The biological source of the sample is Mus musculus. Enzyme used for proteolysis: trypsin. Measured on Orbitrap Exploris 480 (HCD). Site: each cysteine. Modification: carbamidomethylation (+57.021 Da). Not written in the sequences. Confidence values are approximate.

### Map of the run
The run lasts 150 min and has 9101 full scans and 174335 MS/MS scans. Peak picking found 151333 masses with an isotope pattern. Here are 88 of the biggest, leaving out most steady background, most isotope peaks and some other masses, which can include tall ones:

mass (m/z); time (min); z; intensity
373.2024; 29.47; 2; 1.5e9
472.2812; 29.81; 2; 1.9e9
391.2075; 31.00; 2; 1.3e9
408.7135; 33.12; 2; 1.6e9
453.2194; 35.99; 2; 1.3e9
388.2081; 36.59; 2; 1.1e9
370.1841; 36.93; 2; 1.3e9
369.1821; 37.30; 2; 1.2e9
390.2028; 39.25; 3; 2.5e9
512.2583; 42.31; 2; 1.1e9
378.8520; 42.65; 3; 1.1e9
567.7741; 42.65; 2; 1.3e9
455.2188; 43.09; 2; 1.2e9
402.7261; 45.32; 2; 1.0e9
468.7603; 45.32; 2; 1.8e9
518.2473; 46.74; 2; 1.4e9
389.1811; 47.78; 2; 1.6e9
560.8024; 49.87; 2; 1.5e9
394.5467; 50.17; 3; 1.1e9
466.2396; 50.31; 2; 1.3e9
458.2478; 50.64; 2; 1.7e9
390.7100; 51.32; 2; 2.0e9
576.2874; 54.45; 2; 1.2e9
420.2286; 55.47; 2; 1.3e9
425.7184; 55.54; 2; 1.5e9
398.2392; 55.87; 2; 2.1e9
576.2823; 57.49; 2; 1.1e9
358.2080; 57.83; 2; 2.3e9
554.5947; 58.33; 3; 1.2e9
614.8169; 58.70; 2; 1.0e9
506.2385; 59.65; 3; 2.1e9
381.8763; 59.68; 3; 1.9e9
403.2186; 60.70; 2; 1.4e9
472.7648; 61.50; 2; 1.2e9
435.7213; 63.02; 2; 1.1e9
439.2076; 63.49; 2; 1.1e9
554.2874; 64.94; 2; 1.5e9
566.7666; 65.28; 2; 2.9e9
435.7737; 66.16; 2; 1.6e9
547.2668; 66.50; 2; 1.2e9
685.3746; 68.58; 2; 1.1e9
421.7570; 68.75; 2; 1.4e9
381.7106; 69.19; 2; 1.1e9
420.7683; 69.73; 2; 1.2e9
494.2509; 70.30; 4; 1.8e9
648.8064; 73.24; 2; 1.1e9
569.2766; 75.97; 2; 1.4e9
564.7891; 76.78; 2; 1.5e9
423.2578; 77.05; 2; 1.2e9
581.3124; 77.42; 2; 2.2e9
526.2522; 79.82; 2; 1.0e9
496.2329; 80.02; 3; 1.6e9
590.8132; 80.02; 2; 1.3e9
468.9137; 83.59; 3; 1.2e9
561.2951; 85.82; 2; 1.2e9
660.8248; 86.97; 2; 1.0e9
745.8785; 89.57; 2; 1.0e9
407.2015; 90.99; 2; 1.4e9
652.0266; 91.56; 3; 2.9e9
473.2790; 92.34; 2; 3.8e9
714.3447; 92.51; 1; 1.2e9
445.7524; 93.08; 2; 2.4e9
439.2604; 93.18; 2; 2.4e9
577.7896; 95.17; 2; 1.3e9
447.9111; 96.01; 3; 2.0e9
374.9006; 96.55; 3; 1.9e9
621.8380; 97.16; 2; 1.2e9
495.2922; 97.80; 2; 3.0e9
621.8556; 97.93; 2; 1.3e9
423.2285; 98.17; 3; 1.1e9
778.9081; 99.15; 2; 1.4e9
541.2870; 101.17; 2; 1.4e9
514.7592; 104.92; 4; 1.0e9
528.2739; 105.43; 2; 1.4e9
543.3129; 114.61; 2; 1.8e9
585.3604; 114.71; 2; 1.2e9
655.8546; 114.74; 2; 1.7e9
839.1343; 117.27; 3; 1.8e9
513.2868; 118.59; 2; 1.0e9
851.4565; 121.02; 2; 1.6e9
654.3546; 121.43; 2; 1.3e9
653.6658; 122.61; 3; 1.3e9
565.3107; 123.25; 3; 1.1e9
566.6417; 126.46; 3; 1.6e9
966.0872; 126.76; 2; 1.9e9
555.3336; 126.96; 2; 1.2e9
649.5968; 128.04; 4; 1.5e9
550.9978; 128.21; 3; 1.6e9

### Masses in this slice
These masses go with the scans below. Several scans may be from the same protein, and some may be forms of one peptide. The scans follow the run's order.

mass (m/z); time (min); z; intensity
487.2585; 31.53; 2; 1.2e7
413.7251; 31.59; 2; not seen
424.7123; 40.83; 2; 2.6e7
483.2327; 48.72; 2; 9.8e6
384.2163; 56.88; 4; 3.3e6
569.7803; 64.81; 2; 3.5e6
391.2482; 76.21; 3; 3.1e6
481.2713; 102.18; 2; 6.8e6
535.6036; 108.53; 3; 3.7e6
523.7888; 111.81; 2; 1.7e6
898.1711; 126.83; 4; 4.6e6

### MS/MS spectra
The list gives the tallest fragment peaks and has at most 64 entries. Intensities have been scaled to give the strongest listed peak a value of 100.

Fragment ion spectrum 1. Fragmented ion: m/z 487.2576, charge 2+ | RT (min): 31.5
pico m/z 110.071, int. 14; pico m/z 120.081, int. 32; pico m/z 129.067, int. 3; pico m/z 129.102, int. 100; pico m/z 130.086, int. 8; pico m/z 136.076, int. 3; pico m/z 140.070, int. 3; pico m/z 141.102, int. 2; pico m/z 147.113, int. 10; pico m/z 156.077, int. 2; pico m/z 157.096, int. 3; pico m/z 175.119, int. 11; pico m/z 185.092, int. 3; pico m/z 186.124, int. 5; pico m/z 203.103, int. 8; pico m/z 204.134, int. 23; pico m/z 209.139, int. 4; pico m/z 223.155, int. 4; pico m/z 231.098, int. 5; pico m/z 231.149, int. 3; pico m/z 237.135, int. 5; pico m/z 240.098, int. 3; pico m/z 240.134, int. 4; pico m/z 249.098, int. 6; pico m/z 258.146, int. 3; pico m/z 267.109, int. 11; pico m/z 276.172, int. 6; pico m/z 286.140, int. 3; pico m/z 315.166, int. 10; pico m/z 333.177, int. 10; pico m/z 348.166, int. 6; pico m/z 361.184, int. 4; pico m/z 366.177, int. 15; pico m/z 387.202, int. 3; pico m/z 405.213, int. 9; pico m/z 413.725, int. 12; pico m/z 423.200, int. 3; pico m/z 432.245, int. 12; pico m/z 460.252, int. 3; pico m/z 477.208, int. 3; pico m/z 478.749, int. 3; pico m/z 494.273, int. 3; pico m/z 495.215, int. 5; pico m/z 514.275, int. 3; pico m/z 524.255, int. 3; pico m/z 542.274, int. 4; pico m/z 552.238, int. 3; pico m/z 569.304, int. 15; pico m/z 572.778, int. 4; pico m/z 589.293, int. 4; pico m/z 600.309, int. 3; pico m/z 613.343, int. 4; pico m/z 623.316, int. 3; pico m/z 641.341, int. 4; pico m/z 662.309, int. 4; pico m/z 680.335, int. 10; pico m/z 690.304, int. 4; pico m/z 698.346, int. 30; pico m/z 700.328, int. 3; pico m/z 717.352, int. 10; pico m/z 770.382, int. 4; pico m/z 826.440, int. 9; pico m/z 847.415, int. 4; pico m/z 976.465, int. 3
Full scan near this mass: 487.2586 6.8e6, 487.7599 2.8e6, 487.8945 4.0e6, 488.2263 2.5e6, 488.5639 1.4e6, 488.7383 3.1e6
Peaks accounted for: 147.113 -> y1; 204.134 -> y2; 333.177 -> y3; 432.245 -> y4; 569.304 -> y5; 698.346 -> y6; 826.440 -> y7; 413.725 -> y7^2; 276.172 -> b2; 405.213 -> b3; 542.274 -> b4; 641.341 -> b5; 770.382 -> b6; 129.102 -> y1-18; 130.086 -> y1-17; 186.124 -> y2-18; 315.166 -> y3-18; 680.335 -> y6-18; 387.202 -> b3-18; 514.275 -> a4; 613.343 -> a5; 478.749 -> p-17^2; 209.139 -> HV-28 internal; 237.135 -> HV internal; 240.134 -> KE-18 internal; 249.098 -> EH-18 internal; 258.146 -> KE internal; 267.109 -> EH internal; 286.140 -> VEG internal; 348.166 -> EHV-18 internal; 366.177 -> EHV internal; 423.200 -> HVEG internal; 494.273 -> KEHV internal; 110.071 -> imm H; 120.081 -> imm F
Top hit: FKEHVEGK, probability 99%
Protein: Puromycin-sensitive aminopeptidase (Npepps, Q11011)

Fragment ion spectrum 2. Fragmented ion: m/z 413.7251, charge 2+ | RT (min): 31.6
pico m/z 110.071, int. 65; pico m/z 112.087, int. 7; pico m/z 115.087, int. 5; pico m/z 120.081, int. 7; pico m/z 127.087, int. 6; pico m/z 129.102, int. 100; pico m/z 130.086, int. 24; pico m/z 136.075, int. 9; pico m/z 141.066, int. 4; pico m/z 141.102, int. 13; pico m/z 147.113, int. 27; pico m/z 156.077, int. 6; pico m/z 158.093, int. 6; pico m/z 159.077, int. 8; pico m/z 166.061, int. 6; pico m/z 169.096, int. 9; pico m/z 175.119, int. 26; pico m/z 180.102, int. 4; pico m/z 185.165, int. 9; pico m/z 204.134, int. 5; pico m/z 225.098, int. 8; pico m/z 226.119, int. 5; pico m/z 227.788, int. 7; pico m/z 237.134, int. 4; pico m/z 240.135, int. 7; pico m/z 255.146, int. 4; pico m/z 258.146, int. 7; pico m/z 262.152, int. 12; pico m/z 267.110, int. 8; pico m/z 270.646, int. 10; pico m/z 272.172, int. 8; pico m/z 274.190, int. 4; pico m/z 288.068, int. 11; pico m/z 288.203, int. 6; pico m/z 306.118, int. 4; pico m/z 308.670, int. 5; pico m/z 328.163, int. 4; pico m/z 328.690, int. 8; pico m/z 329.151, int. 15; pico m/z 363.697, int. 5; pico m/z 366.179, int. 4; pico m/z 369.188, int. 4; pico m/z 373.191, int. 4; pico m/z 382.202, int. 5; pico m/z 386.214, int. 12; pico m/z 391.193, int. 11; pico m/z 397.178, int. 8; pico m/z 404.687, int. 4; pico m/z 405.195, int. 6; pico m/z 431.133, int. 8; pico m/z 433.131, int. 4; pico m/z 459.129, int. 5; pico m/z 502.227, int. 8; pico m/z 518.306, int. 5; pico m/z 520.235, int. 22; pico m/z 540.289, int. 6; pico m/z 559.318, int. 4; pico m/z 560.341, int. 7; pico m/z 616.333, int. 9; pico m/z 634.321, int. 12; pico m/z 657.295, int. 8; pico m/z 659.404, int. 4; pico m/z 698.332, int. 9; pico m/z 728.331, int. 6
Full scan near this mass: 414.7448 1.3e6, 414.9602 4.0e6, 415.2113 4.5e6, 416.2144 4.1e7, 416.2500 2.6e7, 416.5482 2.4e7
Peaks accounted for: -
Top hit: no peptide assigned

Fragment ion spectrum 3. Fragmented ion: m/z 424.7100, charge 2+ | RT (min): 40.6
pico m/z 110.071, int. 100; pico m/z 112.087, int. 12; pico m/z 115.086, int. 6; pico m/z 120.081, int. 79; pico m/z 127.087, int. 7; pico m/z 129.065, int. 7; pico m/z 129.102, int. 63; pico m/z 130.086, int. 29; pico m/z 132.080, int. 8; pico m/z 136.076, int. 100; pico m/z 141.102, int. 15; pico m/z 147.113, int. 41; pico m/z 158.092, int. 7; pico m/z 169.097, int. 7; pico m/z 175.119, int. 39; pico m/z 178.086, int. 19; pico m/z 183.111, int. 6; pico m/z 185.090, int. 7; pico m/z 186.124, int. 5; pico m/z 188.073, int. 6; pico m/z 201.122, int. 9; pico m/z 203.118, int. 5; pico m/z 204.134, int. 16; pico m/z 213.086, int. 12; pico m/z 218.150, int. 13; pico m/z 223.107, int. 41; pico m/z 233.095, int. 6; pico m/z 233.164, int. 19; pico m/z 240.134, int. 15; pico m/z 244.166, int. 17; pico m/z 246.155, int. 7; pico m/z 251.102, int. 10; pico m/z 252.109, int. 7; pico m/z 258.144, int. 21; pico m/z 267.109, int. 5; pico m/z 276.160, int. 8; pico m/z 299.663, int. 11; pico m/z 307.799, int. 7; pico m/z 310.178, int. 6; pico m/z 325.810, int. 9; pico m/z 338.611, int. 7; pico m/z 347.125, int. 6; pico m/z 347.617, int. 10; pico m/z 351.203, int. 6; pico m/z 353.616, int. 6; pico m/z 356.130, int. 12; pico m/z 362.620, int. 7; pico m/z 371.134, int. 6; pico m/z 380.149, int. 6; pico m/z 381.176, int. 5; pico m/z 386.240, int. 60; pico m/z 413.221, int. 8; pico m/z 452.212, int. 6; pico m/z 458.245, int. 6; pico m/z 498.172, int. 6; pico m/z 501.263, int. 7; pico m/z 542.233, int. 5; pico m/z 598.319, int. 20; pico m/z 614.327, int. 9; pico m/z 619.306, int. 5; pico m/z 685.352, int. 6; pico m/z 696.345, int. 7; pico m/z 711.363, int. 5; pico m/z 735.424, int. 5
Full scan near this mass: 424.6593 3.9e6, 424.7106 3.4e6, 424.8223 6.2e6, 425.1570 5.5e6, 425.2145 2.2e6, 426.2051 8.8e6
Peaks accounted for: 147.113 -> y1; 218.150 -> y2; 386.240 -> y4; 501.263 -> y5; 598.319 -> y6; 299.663 -> y6^2; 685.352 -> y7; 251.102 -> b2; 129.102 -> y1-18; 130.086 -> y1-17; 201.122 -> y2-17; 233.095 -> b2-18; 223.107 -> a2; 240.134 -> PAA internal; 381.176 -> PDPA internal; 452.212 -> PDPAA internal; 136.076 -> imm Y
Top hit: YSPDPAAK, probability 99%
Protein: Lymphocyte antigen 75 (Ly75, Q60767)

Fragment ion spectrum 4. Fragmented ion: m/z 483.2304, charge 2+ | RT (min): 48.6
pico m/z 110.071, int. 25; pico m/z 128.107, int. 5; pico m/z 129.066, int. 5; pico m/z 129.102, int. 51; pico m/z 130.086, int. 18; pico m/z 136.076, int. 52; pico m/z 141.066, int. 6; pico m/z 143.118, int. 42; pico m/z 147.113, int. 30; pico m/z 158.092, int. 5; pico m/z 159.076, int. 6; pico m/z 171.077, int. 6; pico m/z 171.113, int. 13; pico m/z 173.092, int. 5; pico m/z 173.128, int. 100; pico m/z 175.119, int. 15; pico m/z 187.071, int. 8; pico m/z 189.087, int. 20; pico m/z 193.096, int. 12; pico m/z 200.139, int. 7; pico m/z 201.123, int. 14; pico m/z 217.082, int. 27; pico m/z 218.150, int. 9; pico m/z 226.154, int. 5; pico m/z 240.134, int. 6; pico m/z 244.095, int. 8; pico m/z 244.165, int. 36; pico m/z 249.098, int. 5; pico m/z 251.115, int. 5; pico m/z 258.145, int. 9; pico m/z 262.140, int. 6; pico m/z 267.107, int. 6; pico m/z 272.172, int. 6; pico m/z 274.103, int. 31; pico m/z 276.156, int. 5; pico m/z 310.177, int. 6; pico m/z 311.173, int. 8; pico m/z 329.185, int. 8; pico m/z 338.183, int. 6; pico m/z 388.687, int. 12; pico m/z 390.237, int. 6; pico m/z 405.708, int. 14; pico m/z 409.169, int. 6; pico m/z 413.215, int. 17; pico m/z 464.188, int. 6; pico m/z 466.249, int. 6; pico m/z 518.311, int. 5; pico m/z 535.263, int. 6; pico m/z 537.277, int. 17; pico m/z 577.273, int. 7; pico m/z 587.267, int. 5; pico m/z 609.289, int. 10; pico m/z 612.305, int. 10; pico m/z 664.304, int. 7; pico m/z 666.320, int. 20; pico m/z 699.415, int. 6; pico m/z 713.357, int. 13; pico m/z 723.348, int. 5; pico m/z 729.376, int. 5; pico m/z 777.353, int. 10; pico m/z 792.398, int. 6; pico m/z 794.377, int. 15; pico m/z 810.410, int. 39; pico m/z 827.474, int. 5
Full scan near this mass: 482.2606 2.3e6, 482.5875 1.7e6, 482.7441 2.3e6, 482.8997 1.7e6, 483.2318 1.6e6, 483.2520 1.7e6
Peaks accounted for: -
Top hit: no peptide assigned

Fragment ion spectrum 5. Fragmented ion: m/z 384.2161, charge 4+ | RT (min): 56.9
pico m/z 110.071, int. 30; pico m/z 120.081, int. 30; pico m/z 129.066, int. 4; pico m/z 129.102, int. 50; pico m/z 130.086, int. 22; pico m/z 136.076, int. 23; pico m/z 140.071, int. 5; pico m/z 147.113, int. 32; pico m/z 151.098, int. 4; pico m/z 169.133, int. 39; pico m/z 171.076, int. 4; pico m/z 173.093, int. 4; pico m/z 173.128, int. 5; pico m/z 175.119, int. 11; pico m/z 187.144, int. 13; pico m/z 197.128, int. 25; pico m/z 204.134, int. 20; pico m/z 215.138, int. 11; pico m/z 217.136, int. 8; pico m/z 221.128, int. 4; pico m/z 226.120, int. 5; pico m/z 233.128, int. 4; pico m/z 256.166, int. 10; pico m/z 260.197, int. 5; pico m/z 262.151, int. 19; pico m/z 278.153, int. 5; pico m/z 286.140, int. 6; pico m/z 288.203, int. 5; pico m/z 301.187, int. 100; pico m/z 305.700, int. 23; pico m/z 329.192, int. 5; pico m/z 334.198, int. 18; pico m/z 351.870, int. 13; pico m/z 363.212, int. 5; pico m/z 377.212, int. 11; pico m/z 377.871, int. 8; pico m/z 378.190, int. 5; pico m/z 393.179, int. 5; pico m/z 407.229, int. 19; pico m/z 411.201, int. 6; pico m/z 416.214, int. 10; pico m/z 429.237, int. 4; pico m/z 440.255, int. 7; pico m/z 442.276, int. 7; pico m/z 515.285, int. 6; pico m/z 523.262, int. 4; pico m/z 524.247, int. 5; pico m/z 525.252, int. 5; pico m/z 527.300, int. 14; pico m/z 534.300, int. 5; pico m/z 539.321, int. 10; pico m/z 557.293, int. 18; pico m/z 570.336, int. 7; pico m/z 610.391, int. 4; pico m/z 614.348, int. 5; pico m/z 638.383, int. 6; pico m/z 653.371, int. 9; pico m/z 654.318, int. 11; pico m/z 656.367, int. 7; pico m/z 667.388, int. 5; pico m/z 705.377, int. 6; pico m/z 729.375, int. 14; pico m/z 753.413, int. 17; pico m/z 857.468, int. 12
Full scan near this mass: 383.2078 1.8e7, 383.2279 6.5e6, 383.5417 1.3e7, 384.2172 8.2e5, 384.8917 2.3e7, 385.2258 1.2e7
Peaks accounted for: 147.113 -> y1; 407.229 -> y10^3; 515.285 -> b5; 614.348 -> b6; 129.102 -> y1-18; 130.086 -> y1-17; 173.128 -> a2; 120.081 -> imm F
Top hit: TVNSIVEFFRPPK, probability 90%
Protein: Intermembrane lipid transfer protein VPS13A (Vps13a, Q5H8C4)
Another precursor seems to contribute: VPVKDVVDPGK (3+, m/z 384.89): 197.128 -> b2; 204.134 -> y2; 301.187 -> y3; 416.214 -> y4; 539.321 -> b5; 638.383 -> b6; 729.375 -> y7; 857.468 -> y8

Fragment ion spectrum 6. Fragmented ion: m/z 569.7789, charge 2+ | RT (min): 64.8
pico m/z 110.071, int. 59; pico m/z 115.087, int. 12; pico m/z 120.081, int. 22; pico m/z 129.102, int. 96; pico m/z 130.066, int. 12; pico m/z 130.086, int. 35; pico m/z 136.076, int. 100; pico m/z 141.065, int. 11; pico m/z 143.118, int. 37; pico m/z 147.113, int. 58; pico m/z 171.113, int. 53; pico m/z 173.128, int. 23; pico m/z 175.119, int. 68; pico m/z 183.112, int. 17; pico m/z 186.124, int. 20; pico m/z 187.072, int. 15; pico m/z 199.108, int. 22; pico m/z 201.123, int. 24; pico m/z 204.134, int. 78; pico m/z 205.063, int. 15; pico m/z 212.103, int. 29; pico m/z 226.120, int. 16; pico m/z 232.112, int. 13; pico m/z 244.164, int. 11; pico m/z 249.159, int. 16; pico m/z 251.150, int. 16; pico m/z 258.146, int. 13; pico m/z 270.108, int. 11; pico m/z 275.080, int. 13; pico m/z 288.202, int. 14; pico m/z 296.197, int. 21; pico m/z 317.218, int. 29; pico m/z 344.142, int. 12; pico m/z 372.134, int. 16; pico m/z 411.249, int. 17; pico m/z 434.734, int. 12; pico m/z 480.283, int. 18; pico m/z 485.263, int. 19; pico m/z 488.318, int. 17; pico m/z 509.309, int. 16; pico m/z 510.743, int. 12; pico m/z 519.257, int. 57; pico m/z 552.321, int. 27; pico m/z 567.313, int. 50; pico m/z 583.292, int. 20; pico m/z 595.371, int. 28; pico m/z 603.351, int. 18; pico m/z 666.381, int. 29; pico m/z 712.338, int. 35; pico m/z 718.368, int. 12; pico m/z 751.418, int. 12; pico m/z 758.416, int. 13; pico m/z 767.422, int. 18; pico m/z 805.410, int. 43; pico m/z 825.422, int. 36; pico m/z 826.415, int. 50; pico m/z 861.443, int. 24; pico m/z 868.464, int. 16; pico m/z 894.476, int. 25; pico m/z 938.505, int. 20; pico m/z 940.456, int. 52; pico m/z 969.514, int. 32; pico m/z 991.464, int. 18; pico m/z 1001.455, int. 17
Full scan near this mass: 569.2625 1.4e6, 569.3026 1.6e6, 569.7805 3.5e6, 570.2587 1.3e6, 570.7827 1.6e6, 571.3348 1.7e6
Peaks accounted for: 147.113 -> y1; 204.134 -> y2; 317.218 -> y3; 480.283 -> y4; 567.313 -> y5; 666.381 -> y6; 826.415 -> y7; 940.456 -> y8; 519.257 -> y9^2; 199.108 -> b2; 129.102 -> y1-18; 130.086 -> y1-17; 186.124 -> y2-18; 510.743 -> y9-17^2; 171.113 -> a2; 372.134 -> PNC internal; 136.076 -> imm Y
Top hit: TPNCVSYLGK, probability 99%
Protein: Lymphocyte antigen 75 (Ly75, Q60767)
Another precursor seems to contribute: VTLLEGDHVR (2+, m/z 569.81): 175.119 -> y1; 201.123 -> b2; 411.249 -> y3; 583.292 -> y5; 712.338 -> y6; 825.422 -> y7; 938.505 -> y8

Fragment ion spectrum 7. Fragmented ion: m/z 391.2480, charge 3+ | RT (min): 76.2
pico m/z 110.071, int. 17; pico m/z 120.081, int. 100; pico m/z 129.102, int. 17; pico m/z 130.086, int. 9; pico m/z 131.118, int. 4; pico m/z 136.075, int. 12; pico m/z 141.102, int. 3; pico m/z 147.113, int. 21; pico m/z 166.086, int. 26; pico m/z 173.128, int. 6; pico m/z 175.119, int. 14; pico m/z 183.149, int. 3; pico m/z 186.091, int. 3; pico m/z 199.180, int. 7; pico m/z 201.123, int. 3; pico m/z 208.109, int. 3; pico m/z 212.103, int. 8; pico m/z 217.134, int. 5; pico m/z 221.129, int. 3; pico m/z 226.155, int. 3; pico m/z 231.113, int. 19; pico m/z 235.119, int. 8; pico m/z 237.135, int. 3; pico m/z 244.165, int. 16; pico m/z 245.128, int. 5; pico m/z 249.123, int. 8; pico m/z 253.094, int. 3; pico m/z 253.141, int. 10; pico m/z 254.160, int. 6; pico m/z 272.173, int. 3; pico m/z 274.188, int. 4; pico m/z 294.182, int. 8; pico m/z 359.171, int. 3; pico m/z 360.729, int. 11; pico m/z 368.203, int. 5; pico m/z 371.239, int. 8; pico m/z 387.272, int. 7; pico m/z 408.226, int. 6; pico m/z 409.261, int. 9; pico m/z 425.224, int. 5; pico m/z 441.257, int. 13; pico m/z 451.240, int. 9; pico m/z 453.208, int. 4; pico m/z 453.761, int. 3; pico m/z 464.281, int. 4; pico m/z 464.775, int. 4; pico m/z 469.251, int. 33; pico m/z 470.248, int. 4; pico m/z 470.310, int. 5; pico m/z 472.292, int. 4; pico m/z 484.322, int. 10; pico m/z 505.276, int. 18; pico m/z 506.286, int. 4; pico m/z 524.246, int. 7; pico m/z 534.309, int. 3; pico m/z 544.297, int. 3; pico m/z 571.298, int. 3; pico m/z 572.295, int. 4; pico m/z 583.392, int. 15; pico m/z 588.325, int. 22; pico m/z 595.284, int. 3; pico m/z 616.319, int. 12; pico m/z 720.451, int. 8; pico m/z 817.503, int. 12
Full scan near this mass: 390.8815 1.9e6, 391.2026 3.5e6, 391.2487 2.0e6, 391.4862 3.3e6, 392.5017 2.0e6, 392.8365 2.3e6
Peaks accounted for: 175.119 -> y1; 274.188 -> y2; 371.239 -> y3; 484.322 -> y4; 583.392 -> y5; 720.451 -> y6; 360.729 -> y6^2; 817.503 -> y7; 464.775 -> y8-17^2; 199.180 -> a2; 110.071 -> imm H
Top hit: ILQPHVIPVR, probability 99%
Protein: Intermembrane lipid transfer protein VPS13A (Vps13a, Q5H8C4)

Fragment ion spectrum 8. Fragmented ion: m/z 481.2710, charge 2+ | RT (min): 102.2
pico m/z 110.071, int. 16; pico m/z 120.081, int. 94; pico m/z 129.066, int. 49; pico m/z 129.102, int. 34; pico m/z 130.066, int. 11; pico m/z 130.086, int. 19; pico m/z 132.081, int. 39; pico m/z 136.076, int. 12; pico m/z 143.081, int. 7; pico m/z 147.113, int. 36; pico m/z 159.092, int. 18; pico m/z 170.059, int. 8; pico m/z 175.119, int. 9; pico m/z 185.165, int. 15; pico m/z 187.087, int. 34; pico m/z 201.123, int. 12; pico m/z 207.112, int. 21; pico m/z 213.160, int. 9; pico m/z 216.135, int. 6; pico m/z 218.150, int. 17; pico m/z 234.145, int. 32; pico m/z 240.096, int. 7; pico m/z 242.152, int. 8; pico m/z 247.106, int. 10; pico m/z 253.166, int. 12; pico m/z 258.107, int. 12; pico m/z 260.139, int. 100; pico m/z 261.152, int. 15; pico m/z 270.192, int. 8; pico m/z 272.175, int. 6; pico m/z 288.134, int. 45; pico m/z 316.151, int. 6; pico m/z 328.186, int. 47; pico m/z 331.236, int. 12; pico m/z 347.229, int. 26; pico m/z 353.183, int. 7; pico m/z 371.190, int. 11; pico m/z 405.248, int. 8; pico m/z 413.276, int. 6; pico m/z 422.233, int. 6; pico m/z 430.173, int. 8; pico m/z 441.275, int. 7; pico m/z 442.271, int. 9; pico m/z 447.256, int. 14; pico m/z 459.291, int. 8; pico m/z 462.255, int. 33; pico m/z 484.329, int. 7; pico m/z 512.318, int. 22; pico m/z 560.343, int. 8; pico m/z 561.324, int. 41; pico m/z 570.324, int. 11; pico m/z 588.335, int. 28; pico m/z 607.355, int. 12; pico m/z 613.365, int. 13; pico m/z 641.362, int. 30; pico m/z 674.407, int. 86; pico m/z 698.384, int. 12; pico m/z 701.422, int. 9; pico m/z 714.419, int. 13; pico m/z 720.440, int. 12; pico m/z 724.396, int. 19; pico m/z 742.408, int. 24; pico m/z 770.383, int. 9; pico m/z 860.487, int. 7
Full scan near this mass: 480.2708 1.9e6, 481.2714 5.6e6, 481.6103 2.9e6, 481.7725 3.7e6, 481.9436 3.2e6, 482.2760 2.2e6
Peaks accounted for: 147.113 -> y1; 234.145 -> y2; 347.229 -> y3; 462.255 -> y4; 561.324 -> y5; 674.407 -> y6; 860.487 -> y7; 288.134 -> b2; 129.102 -> y1-18; 130.086 -> y1-17; 216.135 -> y2-18; 422.233 -> y7-17^2; 260.139 -> a2; 316.151 -> DLS internal; 328.186 -> LVD internal; 159.092 -> imm W
Top hit: TWLVDLSK, probability 99%
Protein: Lymphocyte antigen 75 (Ly75, Q60767)

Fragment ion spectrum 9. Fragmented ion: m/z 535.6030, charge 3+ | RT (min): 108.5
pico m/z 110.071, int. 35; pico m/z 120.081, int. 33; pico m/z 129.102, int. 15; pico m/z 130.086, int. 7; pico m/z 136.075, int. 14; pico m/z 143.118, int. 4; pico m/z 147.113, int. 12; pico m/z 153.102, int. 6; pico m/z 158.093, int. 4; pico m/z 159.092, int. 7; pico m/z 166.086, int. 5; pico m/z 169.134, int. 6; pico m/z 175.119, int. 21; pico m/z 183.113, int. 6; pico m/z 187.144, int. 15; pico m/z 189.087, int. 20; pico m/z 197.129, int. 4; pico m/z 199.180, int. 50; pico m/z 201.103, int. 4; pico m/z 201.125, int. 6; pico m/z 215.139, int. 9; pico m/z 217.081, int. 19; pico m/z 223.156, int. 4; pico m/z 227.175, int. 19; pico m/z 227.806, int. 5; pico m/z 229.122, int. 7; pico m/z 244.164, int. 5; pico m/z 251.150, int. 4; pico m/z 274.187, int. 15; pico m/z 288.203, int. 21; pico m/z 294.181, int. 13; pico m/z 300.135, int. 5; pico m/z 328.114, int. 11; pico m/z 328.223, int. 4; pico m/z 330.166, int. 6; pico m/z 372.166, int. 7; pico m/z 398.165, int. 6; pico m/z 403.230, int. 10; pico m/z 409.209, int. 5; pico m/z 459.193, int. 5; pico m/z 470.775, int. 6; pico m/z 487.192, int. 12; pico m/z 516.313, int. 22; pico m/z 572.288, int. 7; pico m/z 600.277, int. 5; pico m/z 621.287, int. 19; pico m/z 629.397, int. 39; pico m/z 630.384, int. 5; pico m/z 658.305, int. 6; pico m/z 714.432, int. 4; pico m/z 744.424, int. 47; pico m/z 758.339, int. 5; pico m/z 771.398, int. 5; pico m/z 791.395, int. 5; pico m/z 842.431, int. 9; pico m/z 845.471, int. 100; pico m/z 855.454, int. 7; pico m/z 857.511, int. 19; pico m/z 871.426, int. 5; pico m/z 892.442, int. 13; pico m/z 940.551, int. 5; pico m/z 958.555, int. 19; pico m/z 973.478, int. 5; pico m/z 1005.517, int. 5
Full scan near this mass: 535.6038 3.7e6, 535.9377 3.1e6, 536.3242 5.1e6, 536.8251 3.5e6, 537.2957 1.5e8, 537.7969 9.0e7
Peaks accounted for: 147.113 -> y1; 294.181 -> y2; 409.209 -> y3; 621.287 -> y5; 791.395 -> y7; 892.442 -> y8; 1005.517 -> y9; 229.122 -> b2; 600.277 -> b5; 871.426 -> b8; 129.102 -> y1-18; 130.086 -> y1-17; 201.125 -> a2; 328.114 -> PDD internal; 372.166 -> SFH internal; 487.192 -> DSFH internal; 110.071 -> imm H; 120.081 -> imm F
Top hit: IDSFHITGLPDDFK, probability 99%
Protein: Intermembrane lipid transfer protein VPS13A (Vps13a, Q5H8C4)

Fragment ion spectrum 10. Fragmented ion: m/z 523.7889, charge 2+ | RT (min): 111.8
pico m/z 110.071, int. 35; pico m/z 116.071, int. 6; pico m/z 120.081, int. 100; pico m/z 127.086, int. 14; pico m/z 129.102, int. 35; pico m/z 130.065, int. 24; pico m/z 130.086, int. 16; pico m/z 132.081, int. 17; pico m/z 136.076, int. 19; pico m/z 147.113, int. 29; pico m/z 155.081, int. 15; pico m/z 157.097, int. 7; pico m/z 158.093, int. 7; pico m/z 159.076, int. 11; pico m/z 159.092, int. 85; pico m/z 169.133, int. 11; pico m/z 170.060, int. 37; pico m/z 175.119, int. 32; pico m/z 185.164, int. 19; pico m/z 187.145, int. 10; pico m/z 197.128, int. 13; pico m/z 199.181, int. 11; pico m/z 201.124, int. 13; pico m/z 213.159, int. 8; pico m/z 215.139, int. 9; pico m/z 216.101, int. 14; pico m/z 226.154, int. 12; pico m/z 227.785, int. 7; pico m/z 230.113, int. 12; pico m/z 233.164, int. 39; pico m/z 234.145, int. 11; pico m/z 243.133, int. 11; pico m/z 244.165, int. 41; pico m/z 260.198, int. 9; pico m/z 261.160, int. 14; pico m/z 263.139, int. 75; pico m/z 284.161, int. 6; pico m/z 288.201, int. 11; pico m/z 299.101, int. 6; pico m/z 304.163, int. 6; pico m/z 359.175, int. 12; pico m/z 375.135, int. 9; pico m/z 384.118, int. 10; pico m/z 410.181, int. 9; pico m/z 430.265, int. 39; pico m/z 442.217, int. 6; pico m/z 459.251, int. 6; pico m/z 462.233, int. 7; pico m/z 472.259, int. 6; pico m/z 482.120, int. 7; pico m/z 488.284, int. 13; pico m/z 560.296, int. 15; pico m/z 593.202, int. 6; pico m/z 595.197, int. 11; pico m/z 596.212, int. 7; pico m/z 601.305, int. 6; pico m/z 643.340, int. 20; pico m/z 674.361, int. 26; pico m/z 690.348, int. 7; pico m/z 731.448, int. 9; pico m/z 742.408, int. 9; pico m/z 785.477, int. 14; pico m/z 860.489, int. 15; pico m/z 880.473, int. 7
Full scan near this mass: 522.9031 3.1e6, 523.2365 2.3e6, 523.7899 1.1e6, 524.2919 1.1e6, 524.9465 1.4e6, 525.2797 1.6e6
Peaks accounted for: 147.113 -> y1; 260.198 -> y2; 731.448 -> y6; 860.489 -> y7; 129.102 -> y1-18; 130.086 -> y1-17; 159.092 -> imm W
Top hit: WEMNILIK, probability 90%
Protein: Intermembrane lipid transfer protein VPS13A (Vps13a, Q5H8C4)

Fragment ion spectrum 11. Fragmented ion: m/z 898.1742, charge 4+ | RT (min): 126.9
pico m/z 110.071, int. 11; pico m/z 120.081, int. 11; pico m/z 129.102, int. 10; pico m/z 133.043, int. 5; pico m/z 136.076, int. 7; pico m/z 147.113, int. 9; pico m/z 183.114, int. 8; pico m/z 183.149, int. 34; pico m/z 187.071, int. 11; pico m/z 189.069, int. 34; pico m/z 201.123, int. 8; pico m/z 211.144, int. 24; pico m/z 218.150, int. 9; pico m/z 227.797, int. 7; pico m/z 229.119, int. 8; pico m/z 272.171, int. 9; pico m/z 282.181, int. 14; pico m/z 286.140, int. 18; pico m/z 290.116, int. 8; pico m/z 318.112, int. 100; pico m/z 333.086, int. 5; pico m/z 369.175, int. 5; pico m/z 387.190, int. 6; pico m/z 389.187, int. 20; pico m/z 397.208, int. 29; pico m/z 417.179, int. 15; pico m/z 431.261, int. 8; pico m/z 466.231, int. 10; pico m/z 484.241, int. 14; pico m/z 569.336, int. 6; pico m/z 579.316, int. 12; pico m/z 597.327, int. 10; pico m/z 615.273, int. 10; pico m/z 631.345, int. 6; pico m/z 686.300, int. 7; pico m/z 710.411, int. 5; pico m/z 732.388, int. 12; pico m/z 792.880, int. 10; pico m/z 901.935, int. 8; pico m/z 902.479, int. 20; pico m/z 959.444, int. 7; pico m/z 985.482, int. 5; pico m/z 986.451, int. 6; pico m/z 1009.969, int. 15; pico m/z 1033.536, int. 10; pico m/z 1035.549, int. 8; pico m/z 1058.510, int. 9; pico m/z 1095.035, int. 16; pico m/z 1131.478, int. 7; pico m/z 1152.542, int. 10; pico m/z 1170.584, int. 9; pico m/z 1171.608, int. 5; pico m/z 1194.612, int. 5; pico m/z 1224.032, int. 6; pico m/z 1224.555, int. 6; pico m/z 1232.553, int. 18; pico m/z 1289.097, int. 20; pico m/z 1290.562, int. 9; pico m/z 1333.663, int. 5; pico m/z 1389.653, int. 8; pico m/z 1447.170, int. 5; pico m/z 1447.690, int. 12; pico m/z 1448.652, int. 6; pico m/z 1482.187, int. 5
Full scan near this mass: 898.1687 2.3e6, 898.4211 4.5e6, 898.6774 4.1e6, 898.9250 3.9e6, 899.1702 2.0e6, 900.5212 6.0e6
Peaks accounted for: 147.113 -> y1; 218.150 -> y2; 431.261 -> y4; 631.345 -> y6; 732.388 -> y7; 1033.536 -> y10; 1170.584 -> y11; 1333.663 -> y12; 1447.690 -> y13; 792.880 -> y14^2; 901.935 -> y16^2; 959.444 -> y17^2; 1009.969 -> y18^2; 1095.035 -> y20^2; 1152.542 -> y21^2; 1232.553 -> y22^2; 1289.097 -> y23^2; 1482.187 -> y27^2; 1058.510 -> y29^3; 189.069 -> b2; 318.112 -> b3; 417.179 -> b4; 129.102 -> y1-18; 201.123 -> y2-17; 1224.032 -> y22-17^2; 290.116 -> a3; 389.187 -> a4; 183.149 -> PL-28 internal; 187.071 -> GE internal; 211.144 -> PL internal; 229.119 -> EV internal; 282.181 -> PLA internal; 286.140 -> GEV internal; 333.086 -> CDG internal; 397.208 -> PLAD internal; 484.241 -> PLADS internal; 597.327 -> PLADSI internal; 110.071 -> imm H; 120.081 -> imm F; 133.043 -> imm C(cam); 136.076 -> imm Y
Top hit: MGEVPLADSILCDGLTDAFHNYHMGITAENVAK, probability 99%
Protein: Acetyl-CoA acetyltransferase, cytosolic (Acat2, Q8CAY6)

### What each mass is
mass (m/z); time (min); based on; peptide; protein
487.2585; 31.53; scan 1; FKEHVEGK; Npepps
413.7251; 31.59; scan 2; unknown; -
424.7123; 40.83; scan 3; YSPDPAAK; Ly75
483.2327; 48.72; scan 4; unknown; -
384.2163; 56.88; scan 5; TVNSIVEFFRPPK; Vps13a
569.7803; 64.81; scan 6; TPNCVSYLGK; Ly75
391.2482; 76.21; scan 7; ILQPHVIPVR; Vps13a
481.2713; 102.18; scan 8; TWLVDLSK; Ly75
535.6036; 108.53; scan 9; IDSFHITGLPDDFK; Vps13a
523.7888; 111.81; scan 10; WEMNILIK; Vps13a
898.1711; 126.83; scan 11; MGEVPLADSILCDGLTDAFHNYHMGITAENVAK; Acat2

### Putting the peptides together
- Scans 3, 6 and 8: 3 peptides of Lymphocyte antigen 75 (Ly75, Q60767). These scans cover residues 459-468, 912-919 and 942-949 of its 1723 residues.
- Scans 5, 7, 9 and 10: 4 peptides of Intermembrane lipid transfer protein VPS13A (Vps13a, Q5H8C4). These scans cover residues 536-549, 595-607, 1545-1552 and 2606-2615 of its 3166 residues.